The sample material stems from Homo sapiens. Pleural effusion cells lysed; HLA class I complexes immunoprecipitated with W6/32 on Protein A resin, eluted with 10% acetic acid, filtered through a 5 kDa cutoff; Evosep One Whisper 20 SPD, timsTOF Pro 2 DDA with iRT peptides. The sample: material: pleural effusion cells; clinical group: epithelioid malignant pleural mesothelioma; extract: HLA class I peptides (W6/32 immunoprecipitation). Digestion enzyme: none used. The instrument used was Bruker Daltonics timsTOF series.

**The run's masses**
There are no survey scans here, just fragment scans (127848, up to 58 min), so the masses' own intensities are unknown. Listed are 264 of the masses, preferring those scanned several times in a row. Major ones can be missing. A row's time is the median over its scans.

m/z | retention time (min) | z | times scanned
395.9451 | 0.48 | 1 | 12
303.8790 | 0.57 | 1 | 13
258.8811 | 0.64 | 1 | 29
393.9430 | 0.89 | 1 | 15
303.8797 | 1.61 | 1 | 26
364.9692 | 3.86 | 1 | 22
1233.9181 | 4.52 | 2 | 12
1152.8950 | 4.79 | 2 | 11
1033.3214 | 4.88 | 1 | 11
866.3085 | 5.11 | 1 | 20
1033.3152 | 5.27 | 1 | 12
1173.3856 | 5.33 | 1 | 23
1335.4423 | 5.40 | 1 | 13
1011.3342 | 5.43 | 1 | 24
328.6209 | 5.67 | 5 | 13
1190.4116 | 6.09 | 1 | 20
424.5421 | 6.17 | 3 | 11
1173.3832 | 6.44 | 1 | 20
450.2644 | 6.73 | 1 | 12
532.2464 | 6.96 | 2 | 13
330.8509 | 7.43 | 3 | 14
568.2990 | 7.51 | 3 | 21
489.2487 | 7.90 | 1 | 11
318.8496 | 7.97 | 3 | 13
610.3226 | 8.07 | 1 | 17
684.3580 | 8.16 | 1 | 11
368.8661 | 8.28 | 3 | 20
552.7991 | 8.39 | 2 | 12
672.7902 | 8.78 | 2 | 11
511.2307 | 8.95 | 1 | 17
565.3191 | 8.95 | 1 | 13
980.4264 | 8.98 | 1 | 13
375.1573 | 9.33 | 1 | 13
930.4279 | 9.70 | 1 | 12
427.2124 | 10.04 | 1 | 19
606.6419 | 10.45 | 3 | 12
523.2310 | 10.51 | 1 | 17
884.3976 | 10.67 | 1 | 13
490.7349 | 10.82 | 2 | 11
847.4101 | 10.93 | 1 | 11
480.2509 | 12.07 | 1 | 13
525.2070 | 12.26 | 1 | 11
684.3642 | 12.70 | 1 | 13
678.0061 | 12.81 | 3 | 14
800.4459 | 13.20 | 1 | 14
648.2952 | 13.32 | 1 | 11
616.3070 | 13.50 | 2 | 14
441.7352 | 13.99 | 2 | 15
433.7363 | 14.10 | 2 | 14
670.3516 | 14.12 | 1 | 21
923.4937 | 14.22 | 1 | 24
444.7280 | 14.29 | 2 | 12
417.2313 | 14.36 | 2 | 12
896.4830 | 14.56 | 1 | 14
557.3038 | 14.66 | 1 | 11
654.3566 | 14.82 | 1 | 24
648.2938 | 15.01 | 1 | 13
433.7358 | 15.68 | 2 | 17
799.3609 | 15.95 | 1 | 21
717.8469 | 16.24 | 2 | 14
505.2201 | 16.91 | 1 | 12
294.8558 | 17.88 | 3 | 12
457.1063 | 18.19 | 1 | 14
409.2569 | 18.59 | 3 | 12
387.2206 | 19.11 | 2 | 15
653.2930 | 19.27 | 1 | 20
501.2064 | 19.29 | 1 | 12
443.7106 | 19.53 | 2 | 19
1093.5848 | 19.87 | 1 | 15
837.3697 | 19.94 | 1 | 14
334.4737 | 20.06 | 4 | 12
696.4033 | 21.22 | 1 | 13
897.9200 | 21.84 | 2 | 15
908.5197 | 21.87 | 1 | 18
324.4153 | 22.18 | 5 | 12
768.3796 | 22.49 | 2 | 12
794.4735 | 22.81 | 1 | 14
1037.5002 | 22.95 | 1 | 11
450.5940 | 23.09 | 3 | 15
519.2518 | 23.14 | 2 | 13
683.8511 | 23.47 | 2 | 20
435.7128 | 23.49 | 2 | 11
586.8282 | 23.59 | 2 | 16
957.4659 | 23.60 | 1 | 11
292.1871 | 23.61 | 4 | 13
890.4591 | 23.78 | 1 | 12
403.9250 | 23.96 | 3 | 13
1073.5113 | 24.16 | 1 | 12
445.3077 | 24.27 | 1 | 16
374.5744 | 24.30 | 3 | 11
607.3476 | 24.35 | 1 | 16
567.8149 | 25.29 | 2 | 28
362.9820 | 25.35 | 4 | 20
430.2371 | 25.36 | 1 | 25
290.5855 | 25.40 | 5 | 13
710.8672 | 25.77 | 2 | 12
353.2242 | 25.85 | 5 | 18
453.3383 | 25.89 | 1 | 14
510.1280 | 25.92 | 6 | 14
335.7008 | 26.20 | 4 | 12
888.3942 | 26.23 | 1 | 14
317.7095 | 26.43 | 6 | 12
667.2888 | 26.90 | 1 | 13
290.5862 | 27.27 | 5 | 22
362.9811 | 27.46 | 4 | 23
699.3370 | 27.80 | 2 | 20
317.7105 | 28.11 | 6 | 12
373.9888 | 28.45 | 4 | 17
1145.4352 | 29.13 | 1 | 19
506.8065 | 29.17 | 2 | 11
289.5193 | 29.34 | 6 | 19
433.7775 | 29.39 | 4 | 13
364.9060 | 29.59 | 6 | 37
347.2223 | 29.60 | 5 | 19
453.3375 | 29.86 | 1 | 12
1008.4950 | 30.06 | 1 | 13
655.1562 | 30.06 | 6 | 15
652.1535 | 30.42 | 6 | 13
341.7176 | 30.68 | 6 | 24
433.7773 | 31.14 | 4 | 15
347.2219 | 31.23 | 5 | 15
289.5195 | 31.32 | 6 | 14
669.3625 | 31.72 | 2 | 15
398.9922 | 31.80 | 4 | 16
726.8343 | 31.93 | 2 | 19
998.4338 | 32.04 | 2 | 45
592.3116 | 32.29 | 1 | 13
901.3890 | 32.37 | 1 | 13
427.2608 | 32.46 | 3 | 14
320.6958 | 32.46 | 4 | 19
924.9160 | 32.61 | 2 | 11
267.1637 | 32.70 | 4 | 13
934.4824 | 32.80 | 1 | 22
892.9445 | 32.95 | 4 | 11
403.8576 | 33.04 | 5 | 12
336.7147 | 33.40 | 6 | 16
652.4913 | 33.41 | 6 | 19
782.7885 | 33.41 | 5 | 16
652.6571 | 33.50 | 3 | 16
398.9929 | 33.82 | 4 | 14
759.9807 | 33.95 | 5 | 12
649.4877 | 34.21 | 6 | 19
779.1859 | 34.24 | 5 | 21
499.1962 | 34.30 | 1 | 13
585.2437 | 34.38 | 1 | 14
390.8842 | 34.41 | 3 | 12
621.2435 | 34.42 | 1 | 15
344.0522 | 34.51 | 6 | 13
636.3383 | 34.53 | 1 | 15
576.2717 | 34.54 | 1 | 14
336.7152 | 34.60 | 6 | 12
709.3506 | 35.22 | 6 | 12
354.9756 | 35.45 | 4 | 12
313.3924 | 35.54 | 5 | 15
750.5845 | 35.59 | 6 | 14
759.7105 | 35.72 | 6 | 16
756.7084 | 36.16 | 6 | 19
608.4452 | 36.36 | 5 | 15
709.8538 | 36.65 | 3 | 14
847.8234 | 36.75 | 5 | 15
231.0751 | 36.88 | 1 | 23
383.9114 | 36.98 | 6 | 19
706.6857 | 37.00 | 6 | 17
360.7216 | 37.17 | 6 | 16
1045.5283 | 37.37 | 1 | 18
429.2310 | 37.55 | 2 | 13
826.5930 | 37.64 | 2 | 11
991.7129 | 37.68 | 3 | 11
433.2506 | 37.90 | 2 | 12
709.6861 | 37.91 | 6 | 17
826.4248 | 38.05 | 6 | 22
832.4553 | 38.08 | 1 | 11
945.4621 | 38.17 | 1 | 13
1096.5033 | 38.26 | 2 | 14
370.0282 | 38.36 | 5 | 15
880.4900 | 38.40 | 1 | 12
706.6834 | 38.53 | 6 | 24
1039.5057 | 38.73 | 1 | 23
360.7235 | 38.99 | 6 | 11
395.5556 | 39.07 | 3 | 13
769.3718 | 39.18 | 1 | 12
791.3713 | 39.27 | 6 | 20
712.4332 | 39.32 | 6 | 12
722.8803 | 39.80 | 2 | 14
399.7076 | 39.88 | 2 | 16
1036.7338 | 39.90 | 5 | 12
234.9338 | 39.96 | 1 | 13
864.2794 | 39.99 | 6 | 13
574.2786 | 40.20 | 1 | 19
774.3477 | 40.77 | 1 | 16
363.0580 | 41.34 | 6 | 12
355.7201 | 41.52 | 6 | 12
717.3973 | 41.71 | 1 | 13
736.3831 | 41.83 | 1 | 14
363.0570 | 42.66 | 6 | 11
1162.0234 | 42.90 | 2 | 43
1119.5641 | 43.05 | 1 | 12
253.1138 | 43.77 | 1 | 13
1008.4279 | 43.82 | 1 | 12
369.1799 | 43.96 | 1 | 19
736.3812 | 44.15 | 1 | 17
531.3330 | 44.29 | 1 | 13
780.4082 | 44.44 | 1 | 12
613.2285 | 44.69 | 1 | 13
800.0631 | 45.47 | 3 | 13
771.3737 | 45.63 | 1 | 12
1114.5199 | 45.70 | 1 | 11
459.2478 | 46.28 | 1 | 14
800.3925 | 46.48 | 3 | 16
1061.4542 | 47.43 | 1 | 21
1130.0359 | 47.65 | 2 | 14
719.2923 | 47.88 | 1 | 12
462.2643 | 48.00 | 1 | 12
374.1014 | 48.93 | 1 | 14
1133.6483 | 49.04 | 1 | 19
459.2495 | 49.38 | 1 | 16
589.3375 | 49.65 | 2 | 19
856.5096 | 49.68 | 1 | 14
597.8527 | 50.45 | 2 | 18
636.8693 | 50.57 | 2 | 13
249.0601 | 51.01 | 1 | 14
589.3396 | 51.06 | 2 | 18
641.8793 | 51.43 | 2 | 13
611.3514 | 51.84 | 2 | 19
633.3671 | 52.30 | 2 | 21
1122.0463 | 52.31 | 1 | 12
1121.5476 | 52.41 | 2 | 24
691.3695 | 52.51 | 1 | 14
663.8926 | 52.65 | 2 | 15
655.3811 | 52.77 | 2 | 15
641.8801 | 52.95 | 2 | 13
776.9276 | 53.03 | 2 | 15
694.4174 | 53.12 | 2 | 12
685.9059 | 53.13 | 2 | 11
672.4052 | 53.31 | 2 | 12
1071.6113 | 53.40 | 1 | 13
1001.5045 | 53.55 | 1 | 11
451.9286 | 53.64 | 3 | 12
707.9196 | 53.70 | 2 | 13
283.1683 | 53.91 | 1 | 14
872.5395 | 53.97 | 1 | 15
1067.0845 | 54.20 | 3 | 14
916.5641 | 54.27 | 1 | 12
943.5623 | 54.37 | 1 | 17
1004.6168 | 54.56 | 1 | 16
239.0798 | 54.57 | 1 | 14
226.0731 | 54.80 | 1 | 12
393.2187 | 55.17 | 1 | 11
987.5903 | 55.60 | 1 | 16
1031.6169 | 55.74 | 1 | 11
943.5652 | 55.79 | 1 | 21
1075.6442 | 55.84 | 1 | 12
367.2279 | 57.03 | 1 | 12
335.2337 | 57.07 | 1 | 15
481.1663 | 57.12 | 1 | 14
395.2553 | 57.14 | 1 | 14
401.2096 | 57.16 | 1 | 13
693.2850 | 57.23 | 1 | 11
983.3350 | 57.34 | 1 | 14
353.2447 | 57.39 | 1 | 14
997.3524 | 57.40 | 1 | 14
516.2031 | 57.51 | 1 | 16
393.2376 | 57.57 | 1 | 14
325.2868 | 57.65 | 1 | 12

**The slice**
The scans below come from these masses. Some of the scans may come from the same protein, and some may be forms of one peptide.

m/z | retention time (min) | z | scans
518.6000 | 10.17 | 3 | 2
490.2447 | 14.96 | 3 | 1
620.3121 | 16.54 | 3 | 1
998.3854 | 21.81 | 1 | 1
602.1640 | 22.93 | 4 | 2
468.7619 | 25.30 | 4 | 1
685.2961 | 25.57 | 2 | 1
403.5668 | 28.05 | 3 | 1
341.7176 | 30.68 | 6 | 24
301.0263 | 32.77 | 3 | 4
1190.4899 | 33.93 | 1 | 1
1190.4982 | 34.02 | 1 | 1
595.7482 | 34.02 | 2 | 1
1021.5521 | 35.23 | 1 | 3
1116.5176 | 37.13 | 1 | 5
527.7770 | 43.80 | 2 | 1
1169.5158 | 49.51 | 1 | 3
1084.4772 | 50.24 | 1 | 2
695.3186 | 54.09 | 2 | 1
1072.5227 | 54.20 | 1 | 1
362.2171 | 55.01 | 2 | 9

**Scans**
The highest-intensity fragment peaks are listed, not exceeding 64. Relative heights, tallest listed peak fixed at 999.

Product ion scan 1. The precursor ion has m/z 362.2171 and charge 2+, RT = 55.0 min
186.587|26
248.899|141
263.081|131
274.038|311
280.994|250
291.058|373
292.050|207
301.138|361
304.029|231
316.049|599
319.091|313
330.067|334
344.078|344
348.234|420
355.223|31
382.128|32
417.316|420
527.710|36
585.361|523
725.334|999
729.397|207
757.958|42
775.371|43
Interpreted peaks: no assignments
Interpretation: unknown

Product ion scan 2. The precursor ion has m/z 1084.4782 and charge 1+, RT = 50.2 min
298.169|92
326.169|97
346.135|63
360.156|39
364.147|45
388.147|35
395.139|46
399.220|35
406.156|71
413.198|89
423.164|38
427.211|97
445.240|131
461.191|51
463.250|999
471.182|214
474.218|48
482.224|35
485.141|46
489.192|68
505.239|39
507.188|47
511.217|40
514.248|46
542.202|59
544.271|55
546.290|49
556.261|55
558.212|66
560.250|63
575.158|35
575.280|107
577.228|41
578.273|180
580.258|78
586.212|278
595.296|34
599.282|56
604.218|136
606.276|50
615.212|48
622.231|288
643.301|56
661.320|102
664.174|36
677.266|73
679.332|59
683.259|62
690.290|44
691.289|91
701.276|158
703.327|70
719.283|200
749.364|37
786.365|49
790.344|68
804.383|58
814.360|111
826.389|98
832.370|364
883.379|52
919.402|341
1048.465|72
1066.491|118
Interpreted peaks:
463.250,y4
578.273,y5 +D
679.332,y6 +T
826.389,y7 +F
406.156,b3 +EEF
622.231,b5 +TD
719.283,b6 +P
832.370,b7 +L
919.402,b8 +S
445.240,y4-H2O
661.320,y6-H2O
489.192,b4-H2O
604.218,b5-H2O
701.276,b6-H2O
814.360,b7-H2O
691.289,a6
804.383,a7
1066.491,prec-H2O
298.169,internal PLS
326.169,internal DPL
346.135,internal FTD-H2O
364.147,internal FTD
413.198,internal DPLS
427.211,internal TDPL
Interpretation: EEFTDPLSF
Confidence in the match: high
From: Lysine-specific demethylase 5A (KDM5A, P29375)

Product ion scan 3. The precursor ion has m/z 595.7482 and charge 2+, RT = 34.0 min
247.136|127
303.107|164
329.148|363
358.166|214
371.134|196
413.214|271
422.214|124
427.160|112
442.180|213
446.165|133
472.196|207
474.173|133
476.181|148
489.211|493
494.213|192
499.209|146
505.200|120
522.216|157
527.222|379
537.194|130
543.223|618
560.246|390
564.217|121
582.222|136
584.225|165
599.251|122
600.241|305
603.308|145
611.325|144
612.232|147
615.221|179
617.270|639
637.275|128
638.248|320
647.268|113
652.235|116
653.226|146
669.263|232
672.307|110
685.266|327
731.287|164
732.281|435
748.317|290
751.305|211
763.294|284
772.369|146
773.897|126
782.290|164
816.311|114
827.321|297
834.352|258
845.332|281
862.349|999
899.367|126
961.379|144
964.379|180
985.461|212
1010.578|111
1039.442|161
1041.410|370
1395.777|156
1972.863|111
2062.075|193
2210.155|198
Interpreted peaks:
329.148,y2 +FY
961.379,y8
358.166,b3 +TQQ
489.211,b4 +M
560.246,b5 +A
617.270,b6 +G
748.317,b7 +M
862.349,b8 +N
685.266,y6-NH3
816.311,y7-NH3
543.223,b5-NH3
599.251,b6-H2O
600.241,b6-NH3
731.287,b7-NH3
845.332,b8-NH3
834.352,a8
303.107,internal GMN
Interpretation: TQQMAGMNFY
Confidence in the match: high
From: Stromal membrane-associated protein 2 (SMAP2, Q8WU79)

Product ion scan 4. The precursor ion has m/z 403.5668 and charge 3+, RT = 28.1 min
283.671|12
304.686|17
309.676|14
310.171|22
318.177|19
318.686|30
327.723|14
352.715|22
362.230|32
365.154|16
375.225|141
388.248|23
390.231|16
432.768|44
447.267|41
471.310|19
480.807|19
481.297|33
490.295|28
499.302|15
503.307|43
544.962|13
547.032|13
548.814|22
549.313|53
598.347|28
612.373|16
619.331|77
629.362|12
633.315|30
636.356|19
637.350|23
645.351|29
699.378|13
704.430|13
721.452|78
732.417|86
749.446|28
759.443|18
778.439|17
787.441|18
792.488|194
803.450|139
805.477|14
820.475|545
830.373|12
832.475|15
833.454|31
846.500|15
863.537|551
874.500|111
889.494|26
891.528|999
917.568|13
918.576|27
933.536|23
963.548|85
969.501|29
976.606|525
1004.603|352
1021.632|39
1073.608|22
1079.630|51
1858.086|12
Interpreted peaks:
318.177,y2 +LW
499.302,b4
636.356,b5 +H
318.686,b5 2+
749.446,b6 +L
375.225,b6 2+
820.475,b7 +A
891.528,b8 +A
1004.603,b9 +L
481.297,b4-H2O
619.331,b5-NH3
309.676,b5-H2O 2+
310.171,b5-NH3 2+
732.417,b6-NH3
803.450,b7-NH3
874.500,b8-NH3
471.310,a4
721.452,a6
792.488,a7
976.606,a9
Interpretation: RVRSHLAALW
Confidence in the match: high
From: Basigin (BSG, P35613)

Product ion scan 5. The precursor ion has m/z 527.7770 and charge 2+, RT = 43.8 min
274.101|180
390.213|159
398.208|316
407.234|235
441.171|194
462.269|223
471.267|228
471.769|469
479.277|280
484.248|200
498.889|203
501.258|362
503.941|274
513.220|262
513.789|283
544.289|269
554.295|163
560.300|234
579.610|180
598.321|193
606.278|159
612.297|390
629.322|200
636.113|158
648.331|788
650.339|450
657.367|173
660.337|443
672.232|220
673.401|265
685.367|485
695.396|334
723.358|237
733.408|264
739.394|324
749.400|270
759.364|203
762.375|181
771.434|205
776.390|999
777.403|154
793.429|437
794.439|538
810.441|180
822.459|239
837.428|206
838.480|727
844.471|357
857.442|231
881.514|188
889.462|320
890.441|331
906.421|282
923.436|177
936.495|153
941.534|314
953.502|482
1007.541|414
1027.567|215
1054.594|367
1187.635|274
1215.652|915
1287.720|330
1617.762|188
Interpreted peaks:
554.295,y4
838.480,y7 +GKV
953.502,y8 +D
274.101,b3 +TDG
501.258,b5 +KV
648.331,b6 +F
776.390,b7 +Q
759.364,b7-NH3
906.421,b8-NH3
777.403,b7 13C
Interpretation: TDGKVFQFL
Confidence in the match: high
From: Large ribosomal subunit protein eL24 (RPL24, P83731)

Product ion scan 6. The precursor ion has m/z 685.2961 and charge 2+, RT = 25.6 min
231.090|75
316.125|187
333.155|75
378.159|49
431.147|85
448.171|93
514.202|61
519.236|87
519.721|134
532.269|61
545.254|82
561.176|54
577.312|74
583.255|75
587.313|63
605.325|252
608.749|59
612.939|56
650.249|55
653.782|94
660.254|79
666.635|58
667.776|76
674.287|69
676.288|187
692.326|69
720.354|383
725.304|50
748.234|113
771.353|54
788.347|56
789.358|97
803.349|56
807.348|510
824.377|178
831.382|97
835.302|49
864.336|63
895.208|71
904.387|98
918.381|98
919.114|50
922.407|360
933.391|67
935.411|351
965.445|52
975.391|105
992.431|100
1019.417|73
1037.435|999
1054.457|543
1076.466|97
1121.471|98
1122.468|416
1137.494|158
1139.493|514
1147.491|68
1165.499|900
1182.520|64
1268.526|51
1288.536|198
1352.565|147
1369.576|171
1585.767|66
Interpreted peaks:
333.155,y2 +QW
448.171,y3 +D
650.249,y5 +SD
864.336,y7 +VD
992.431,y8 +K
1139.493,y9 +F
1268.526,y10 +E
231.090,b2 +TE
378.159,b3 +F
605.325,b5 +KV
720.354,b6 +D
922.407,b8 +SD
1037.435,b9 +D
519.236,b9 2+
1165.499,b10 +Q
583.255,b10 2+
316.125,y2-NH3
431.147,y3-NH3
748.234,y6-NH3
975.391,y8-NH3
1121.471,y9-H2O
1122.468,y9-NH3
587.313,b5-H2O
789.358,b7-H2O
904.387,b8-H2O
1019.417,b9-H2O
1147.491,b10-H2O
1137.494,a10
676.288,prec-H2O 2+
1369.576,prec
Interpretation: TEFKVDSDDQW
Confidence in the match: high
From: Basigin (BSG, P35613)

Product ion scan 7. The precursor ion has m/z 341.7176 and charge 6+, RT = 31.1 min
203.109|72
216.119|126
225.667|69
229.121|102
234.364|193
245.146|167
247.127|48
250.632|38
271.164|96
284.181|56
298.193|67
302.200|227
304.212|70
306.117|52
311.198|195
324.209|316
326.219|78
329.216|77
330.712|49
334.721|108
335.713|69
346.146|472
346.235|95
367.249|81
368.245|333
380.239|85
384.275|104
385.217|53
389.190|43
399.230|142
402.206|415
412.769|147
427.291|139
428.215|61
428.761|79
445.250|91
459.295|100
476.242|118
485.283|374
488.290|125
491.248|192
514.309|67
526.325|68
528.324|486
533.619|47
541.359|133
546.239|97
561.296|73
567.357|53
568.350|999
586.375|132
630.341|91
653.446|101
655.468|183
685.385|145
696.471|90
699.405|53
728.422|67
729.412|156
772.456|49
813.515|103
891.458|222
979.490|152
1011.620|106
Interpreted peaks: no assignments
Interpretation: not identified

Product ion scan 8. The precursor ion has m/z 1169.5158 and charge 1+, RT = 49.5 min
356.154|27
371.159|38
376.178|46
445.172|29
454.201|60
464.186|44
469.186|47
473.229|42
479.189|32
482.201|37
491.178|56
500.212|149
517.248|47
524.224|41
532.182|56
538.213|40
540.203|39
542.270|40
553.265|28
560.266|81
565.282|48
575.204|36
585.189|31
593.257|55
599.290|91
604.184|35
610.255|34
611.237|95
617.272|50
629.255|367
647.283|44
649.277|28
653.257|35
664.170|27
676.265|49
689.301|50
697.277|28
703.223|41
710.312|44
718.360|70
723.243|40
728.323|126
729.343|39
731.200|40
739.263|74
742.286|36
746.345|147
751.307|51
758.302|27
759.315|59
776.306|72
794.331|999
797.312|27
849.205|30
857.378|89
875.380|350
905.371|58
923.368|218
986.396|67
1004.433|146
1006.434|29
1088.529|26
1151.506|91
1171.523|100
Interpreted peaks:
610.255,y4
697.277,y5 +S
794.331,y6 +P
923.368,y7 +E
376.178,b3 +VFE
473.229,b4 +P
560.266,b5 +S
746.345,b6 +W
875.380,b7 +E
1004.433,b8 +E
776.306,y6-H2O
905.371,y7-H2O
542.270,b5-H2O
728.323,b6-H2O
857.378,b7-H2O
986.396,b8-H2O
718.360,a6
1151.506,prec-H2O
445.172,internal WEE
500.212,internal EPSW
629.255,internal PSWEE
Interpretation: VFEPSWEEF
Confidence in the match: high
From: Lysine-specific demethylase 5A (KDM5A, P29375) (or a close relative)

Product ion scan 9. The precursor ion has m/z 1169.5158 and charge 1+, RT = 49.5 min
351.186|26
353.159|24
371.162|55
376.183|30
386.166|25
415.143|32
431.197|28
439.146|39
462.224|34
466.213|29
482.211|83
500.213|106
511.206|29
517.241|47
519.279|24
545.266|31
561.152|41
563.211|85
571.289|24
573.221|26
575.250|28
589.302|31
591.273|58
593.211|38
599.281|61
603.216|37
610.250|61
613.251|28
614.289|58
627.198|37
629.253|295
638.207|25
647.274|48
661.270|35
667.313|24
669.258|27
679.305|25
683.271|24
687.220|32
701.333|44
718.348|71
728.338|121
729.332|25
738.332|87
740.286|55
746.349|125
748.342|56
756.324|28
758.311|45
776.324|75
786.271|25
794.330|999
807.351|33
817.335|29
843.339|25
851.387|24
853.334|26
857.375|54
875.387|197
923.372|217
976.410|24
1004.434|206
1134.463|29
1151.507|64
Same precursor as scan 8 and at about the same time. The peaks in common include scan 8's b3, b6, b7, b8, y4, y6 and y7.
Interpreted peaks:
610.250,y4
794.330,y6 +PS
923.372,y7 +E
376.183,b3 +VFE
746.349,b6 +PSW
875.387,b7 +E
1004.434,b8 +E
776.324,y6-H2O
728.338,b6-H2O
857.375,b7-H2O
718.348,a6
1151.507,prec-H2O
500.213,internal EPSW
629.253,internal PSWEE
729.332,b6-H2O 13C
Interpretation: VFEPSWEEF
Confidence in the match: high
From: Lysine-specific demethylase 5A (KDM5A, P29375) (or a close relative)

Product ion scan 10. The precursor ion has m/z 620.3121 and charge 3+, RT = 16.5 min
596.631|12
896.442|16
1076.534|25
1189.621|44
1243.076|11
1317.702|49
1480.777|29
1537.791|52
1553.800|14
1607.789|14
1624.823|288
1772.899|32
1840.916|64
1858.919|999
Interpreted peaks:
1076.534,y9
1189.621,y10 +I
1317.702,y11 +K
1480.777,y12 +Y
1537.791,y13 +G
1624.823,y14 +S
896.442,y8-NH3
1607.789,y14-NH3
1858.919,prec
Interpretation: SFSGYKIYPGHGRRYA
Confidence in the match: fairly high
From: Large ribosomal subunit protein eL24 (RPL24, P83731)

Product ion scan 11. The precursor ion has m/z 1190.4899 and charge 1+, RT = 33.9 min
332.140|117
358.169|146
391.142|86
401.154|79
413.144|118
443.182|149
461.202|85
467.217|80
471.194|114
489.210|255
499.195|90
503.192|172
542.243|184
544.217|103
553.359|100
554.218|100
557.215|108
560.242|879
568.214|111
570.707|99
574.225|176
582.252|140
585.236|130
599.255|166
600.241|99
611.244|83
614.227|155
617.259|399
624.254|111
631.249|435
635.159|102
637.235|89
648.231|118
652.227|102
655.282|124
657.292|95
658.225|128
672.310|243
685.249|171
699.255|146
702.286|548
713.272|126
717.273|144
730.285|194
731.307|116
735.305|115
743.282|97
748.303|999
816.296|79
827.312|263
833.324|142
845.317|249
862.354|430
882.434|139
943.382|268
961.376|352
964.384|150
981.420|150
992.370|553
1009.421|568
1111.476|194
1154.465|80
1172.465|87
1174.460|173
Same neutral mass as scan 3, in a different charge state and at about the same time. Shared peaks include scan 3's b3, b4, b5, b6, b7, b8 and y8.
Interpreted peaks:
443.182,y3 +NFY
574.225,y4 +M
631.249,y5 +G
702.286,y6 +A
833.324,y7 +M
961.376,y8 +Q
358.169,b3 +TQQ
489.210,b4 +M
560.242,b5 +A
617.259,b6 +G
748.303,b7 +M
862.354,b8 +N
1009.421,b9 +F
614.227,y5-NH3
685.249,y6-NH3
816.296,y7-NH3
542.243,b5-H2O
599.255,b6-H2O
600.241,b6-NH3
730.285,b7-H2O
845.317,b8-NH3
992.370,b9-NH3
981.420,a9
1172.465,prec-H2O
391.142,internal MAGM
Interpretation: TQQMAGMNFY
Confidence in the match: high
From: Stromal membrane-associated protein 2 (SMAP2, Q8WU79)

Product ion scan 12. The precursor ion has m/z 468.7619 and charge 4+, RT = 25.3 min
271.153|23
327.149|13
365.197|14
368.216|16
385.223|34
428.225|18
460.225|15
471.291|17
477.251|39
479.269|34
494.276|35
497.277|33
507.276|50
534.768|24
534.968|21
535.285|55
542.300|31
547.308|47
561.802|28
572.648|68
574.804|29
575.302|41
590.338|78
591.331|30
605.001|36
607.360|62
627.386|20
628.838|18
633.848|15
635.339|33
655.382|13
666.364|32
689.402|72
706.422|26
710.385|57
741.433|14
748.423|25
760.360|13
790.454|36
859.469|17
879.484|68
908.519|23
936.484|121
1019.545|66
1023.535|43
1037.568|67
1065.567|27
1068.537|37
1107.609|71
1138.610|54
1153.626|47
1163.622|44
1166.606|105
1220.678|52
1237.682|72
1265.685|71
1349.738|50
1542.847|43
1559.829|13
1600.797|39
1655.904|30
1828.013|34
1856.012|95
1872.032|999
Interpreted peaks:
494.276,y3 +YRR
607.360,y4 +L
706.422,y5 +V
497.277,y7 2+ +WT
1107.609,y8 +N
1220.678,y9 +I
572.648,y13 3+
271.153,b2 +RN
368.216,b3 +P
879.484,b7
1065.567,b8 +W
1166.606,b9 +T
1265.685,b10 +V
477.251,y3-NH3
590.338,y4-NH3
689.402,y5-NH3
790.454,y6-NH3
666.364,y10-NH3 2+
507.276,b4-NH3
635.339,b5-NH3
748.423,b6-NH3
574.804,b9-H2O 2+
575.302,b9-NH3 2+
1037.568,a8
1138.610,a9
1237.682,a10
1872.032,prec
591.331,y4-NH3 13C
Interpretation: RNPRQINWTVLYRR
Confidence in the match: high
From: Large ribosomal subunit protein eL24 (RPL24, P83731)

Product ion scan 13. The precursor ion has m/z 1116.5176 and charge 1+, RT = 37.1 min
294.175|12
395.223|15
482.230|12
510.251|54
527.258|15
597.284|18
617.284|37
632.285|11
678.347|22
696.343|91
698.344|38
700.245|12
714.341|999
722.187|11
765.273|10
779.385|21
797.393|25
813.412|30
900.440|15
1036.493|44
Interpreted peaks:
617.284,y5
714.341,y6 +P
813.412,y7 +V
900.440,y8 +S
597.284,b6
696.343,b7 +V
797.393,b8 +T
482.230,b5-H2O
678.347,b7-H2O
779.385,b8-H2O
294.175,internal VPP
395.223,internal PPVT
510.251,internal PPVTD
Interpretation: SESVPPVTDW
Confidence in the match: high
From: Basigin (BSG, P35613)

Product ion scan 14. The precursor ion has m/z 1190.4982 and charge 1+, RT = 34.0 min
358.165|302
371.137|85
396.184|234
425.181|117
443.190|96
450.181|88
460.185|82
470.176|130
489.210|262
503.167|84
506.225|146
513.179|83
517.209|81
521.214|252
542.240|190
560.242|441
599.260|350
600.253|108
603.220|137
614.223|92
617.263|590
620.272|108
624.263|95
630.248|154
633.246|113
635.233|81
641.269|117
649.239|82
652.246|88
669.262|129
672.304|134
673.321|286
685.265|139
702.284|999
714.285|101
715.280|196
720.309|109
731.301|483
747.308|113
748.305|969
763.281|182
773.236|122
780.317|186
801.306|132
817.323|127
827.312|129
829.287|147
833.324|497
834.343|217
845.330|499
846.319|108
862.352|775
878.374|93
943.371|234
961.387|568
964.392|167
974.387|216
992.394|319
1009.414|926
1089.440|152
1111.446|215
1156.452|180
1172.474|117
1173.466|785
Same precursor as scan 11 and at about the same time. Shared peaks include scan 11's b6, b7, b8, b9, y3, y6, y7 and y8.
Interpreted peaks:
443.190,y3 +NFY
702.284,y6 +AGM
833.324,y7 +M
961.387,y8 +Q
1089.440,y9 +Q
358.165,b3 +TQQ
489.210,b4 +M
560.242,b5 +A
617.263,b6 +G
748.305,b7 +M
862.352,b8 +N
1009.414,b9 +F
425.181,y3-H2O
614.223,y5-NH3
685.265,y6-NH3
542.240,b5-H2O
599.260,b6-H2O
600.253,b6-NH3
845.330,b8-NH3
992.394,b9-NH3
720.309,a7
834.343,a8
1172.474,prec-H2O
1173.466,prec-NH3
450.181,internal GMNF
846.319,b8-NH3 13C
Interpretation: TQQMAGMNFY
Confidence in the match: high
From: Stromal membrane-associated protein 2 (SMAP2, Q8WU79)

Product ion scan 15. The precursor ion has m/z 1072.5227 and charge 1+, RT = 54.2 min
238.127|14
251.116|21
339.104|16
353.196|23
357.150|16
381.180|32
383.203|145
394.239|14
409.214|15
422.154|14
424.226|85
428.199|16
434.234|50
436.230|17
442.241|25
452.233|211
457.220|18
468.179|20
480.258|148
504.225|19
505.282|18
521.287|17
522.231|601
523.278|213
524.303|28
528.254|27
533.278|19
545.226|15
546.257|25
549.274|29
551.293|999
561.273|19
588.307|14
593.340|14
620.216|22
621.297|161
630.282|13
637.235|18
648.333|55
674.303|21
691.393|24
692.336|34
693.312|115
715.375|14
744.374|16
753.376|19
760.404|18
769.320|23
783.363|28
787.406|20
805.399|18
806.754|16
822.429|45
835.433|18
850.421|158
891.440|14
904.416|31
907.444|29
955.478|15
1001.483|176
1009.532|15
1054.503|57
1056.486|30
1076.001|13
Interpreted peaks:
522.231,y5
621.297,y6 +V
904.416,y8 +PW
1001.483,y9 +P
452.233,b4
551.293,b5 +V
648.333,b6 +P
850.421,b8 +AM
907.444,b9 +G
533.278,b5-H2O
424.226,a4
822.429,a8
1054.503,prec-H2O
357.150,internal PAMG
383.203,internal PWV
480.258,internal PPWV
Interpretation: APPWVPAMGF
Confidence in the match: high
From: Translocator protein (TSPO, P30536)

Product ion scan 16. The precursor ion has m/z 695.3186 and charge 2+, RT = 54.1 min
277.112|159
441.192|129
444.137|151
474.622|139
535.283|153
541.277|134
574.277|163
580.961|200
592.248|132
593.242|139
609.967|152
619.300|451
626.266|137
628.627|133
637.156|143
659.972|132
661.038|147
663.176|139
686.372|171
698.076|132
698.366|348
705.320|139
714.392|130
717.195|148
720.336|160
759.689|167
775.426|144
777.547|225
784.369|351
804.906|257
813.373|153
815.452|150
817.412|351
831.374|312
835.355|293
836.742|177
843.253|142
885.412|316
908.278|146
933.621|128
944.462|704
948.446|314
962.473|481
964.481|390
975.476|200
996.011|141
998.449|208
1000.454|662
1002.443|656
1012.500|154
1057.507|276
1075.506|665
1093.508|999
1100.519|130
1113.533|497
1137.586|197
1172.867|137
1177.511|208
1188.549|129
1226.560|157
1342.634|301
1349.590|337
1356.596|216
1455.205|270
Interpreted peaks:
784.369,y6
885.412,y7 +T
1000.454,y8 +D
1113.533,y9 +L
277.112,b2 +EF
962.473,b8
1093.508,b9 +M
831.374,b7-H2O
944.462,b8-H2O
1075.506,b9-H2O
Interpretation: EFLDTKDLMMF
Confidence in the match: high
From: Inactive phospholipase C-like protein 2 (PLCL2, Q9UPR0)

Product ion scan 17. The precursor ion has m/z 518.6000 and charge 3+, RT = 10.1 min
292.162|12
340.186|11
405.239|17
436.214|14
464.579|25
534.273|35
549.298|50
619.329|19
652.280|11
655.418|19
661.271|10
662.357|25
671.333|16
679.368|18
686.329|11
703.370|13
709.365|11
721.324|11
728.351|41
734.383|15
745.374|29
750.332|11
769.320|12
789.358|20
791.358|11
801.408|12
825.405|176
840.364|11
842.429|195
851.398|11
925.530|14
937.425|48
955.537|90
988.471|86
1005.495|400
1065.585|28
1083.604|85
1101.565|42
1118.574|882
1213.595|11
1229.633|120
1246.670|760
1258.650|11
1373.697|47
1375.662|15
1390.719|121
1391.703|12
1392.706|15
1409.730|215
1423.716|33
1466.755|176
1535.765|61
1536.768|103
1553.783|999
Interpreted peaks:
745.374,y6
842.429,y7 +P
1005.495,y8 +Y
1118.574,y9 +I
1246.670,y10 +K
1409.730,y11 +Y
1466.755,y12 +G
436.214,b4
549.298,b5 +I
534.273,y4-NH3
671.333,y5-NH3
728.351,y6-NH3
825.405,y7-NH3
988.471,y8-NH3
1229.633,y10-NH3
1392.706,y11-NH3
1553.783,prec
292.162,internal YK
405.239,internal YKI
Interpretation: SGYKIYPGHGRRY
Confidence in the match: high
From: Large ribosomal subunit protein eL24 (RPL24, P83731)

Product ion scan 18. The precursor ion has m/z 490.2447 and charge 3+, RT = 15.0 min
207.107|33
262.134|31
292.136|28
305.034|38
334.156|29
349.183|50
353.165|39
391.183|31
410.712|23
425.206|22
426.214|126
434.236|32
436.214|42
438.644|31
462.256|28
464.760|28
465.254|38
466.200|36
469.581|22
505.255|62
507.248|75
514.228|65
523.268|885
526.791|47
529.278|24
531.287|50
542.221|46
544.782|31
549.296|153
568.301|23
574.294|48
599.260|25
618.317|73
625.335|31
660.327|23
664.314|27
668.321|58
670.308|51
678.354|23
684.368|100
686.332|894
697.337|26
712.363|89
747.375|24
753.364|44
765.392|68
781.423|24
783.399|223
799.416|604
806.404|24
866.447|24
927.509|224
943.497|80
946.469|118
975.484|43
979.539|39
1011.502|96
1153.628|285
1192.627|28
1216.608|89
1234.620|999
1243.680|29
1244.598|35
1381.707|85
Against scan 10, the neutral mass is about 390.20 Da lighter. Moved by the same mass: that scan's y9 to 686.332 (y6 here), y10 to 799.416 (y7 here), y11 to 927.509 (y8 here), y14 to 1234.620 (y11 here).
Interpreted peaks:
426.214,y4
523.268,y5 +P
262.134,y5 2+
686.332,y6 +Y
799.416,y7 +I
927.509,y8 +K
574.294,y10 2+ +GY
1234.620,y11 +S
1381.707,y12 +F
542.221,b5
670.308,b6 +K
783.399,b7 +I
946.469,b8 +Y
1216.608,y11-H2O
765.392,b7-H2O
207.107,a2
514.228,a5
292.136,internal PGH
349.183,internal GYK
436.214,internal SGYK
568.301,internal YKIY
Interpretation: SFSGYKIYPGHGR
Confidence in the match: high
From: Large ribosomal subunit protein eL24 (RPL24, P83731)

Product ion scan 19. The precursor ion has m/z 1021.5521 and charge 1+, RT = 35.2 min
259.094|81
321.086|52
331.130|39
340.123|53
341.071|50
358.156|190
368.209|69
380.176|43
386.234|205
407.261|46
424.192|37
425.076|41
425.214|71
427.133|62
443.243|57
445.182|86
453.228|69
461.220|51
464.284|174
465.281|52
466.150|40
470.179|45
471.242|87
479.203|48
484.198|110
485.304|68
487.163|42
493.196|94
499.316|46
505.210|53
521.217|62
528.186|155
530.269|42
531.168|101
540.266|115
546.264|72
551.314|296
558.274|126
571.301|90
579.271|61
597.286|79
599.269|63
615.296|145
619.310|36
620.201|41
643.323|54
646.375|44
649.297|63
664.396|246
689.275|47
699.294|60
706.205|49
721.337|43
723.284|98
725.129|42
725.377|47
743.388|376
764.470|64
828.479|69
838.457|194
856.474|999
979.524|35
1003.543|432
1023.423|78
Interpreted peaks:
407.261,y3 +KLF
464.284,y4 +G
551.314,y5 +S
664.396,y6 +L
259.094,b2 +EE
358.156,b3 +V
471.242,b4 +L
558.274,b5 +S
615.296,b6 +G
743.388,b7 +K
856.474,b8 +L
453.228,b4-H2O
540.266,b5-H2O
597.286,b6-H2O
725.377,b7-H2O
838.457,b8-H2O
443.243,a4
828.479,a8
1003.543,prec-H2O
386.234,internal LSGK
465.281,y4 13C
Interpretation: EEVLSGKLF
Confidence in the match: high
From: Fatty acyl-CoA reductase 1 (FAR1, Q8WVX9)

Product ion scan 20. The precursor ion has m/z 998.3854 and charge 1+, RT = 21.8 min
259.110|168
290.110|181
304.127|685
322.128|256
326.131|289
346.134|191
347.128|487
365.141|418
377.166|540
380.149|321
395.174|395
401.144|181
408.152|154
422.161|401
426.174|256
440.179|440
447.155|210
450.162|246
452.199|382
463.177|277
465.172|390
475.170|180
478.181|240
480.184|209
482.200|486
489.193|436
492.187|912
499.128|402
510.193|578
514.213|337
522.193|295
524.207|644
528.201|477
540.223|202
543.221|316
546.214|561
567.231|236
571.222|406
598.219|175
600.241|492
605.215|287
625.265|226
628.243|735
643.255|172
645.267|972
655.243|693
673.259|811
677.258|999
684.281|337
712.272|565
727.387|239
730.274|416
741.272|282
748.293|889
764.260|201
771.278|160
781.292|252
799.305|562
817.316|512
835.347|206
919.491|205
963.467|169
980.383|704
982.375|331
Interpreted peaks:
326.131,y3 +GSY
489.193,y4 +Y
546.214,y5 +G
677.258,y6 +M
748.293,y7 +A
835.347,y8 +S
322.128,b3 +YSA
510.193,b5 +MG
673.259,b6 +Y
730.274,b7 +G
817.316,b8 +S
528.201,y5-H2O
492.187,b5-H2O
655.243,b6-H2O
712.272,b7-H2O
799.305,b8-H2O
482.200,a5
645.267,a6
980.383,prec-H2O
290.110,internal SAM
365.141,internal GYGS
Interpretation: YSAMGYGSY
Confidence in the match: high
From: Translocator protein (TSPO, P30536)

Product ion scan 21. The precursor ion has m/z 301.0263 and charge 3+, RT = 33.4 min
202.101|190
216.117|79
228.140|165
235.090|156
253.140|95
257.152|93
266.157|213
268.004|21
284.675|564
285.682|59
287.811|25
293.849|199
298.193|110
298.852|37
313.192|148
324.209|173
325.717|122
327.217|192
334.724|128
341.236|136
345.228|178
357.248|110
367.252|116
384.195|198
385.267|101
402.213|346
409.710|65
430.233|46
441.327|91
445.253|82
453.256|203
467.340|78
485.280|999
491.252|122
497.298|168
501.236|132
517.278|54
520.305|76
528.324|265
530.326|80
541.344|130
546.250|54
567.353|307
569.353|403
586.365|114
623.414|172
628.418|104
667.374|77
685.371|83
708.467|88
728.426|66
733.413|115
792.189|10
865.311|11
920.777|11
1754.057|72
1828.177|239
Interpreted peaks: no assignments
Interpretation: no reliable match

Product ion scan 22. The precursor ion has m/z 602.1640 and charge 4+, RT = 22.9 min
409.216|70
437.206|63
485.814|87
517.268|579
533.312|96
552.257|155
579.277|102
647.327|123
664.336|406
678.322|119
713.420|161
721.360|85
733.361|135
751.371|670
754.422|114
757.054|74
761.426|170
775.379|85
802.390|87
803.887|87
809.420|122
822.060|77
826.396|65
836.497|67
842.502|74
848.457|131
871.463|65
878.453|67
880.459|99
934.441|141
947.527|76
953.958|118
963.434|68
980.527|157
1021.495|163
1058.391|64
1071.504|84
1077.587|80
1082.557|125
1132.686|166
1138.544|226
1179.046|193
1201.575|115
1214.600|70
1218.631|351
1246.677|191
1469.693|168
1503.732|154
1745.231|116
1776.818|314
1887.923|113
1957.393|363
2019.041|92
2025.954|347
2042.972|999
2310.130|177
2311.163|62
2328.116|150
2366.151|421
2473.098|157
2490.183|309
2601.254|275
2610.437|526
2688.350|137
Interpreted peaks: no assignments
Interpretation: not identified

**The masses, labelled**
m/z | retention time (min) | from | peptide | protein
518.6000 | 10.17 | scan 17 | SGYKIYPGHGRRY | RPL24
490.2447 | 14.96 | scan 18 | SFSGYKIYPGHGR | RPL24
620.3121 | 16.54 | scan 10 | SFSGYKIYPGHGRRYA | RPL24
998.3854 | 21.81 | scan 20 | YSAMGYGSY | TSPO
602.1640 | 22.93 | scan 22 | unlabelled | -
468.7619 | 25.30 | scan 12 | RNPRQINWTVLYRR | RPL24
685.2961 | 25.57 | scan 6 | TEFKVDSDDQW | BSG
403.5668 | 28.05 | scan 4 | RVRSHLAALW | BSG
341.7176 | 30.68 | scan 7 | unlabelled | -
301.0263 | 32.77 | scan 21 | unlabelled | -
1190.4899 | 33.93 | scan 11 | TQQMAGMNFY | SMAP2
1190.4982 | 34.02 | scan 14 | TQQMAGMNFY | SMAP2
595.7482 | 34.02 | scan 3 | TQQMAGMNFY | SMAP2
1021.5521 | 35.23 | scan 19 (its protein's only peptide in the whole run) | EEVLSGKLF | FAR1 (rests on one peptide)
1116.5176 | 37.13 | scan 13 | SESVPPVTDW | BSG
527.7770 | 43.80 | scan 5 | TDGKVFQFL | RPL24
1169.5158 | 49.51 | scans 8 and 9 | VFEPSWEEF | KDM5A (or a close relative)
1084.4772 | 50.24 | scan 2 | EEFTDPLSF | KDM5A
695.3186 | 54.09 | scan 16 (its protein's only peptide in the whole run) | EFLDTKDLMMF | PLCL2 (rests on one peptide)
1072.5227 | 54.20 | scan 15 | APPWVPAMGF | TSPO
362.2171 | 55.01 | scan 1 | unlabelled | -

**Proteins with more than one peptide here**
- Scans 2, 8 and 9: 2 peptides of Lysine-specific demethylase 5A (KDM5A, P29375). These scans cover residues 21-35 of its 1690 residues. 1 of the peptides could also come from a close relative.
- Scans 4, 6 and 13: 3 peptides of Basigin (BSG, P35613). These scans cover residues 188-198, 244-253 and 317-326 of its 385 residues.
- Scans 5, 10, 12, 17 and 18: 5 peptides of Large ribosomal subunit protein eL24 (RPL24, P83731). These scans cover residues 7-22, 24-32 and 44-57 of its 157 residues.
- Scans 15 and 20: 2 peptides of Translocator protein (TSPO, P30536). These scans cover residues 2-11 and 57-65 of its 169 residues.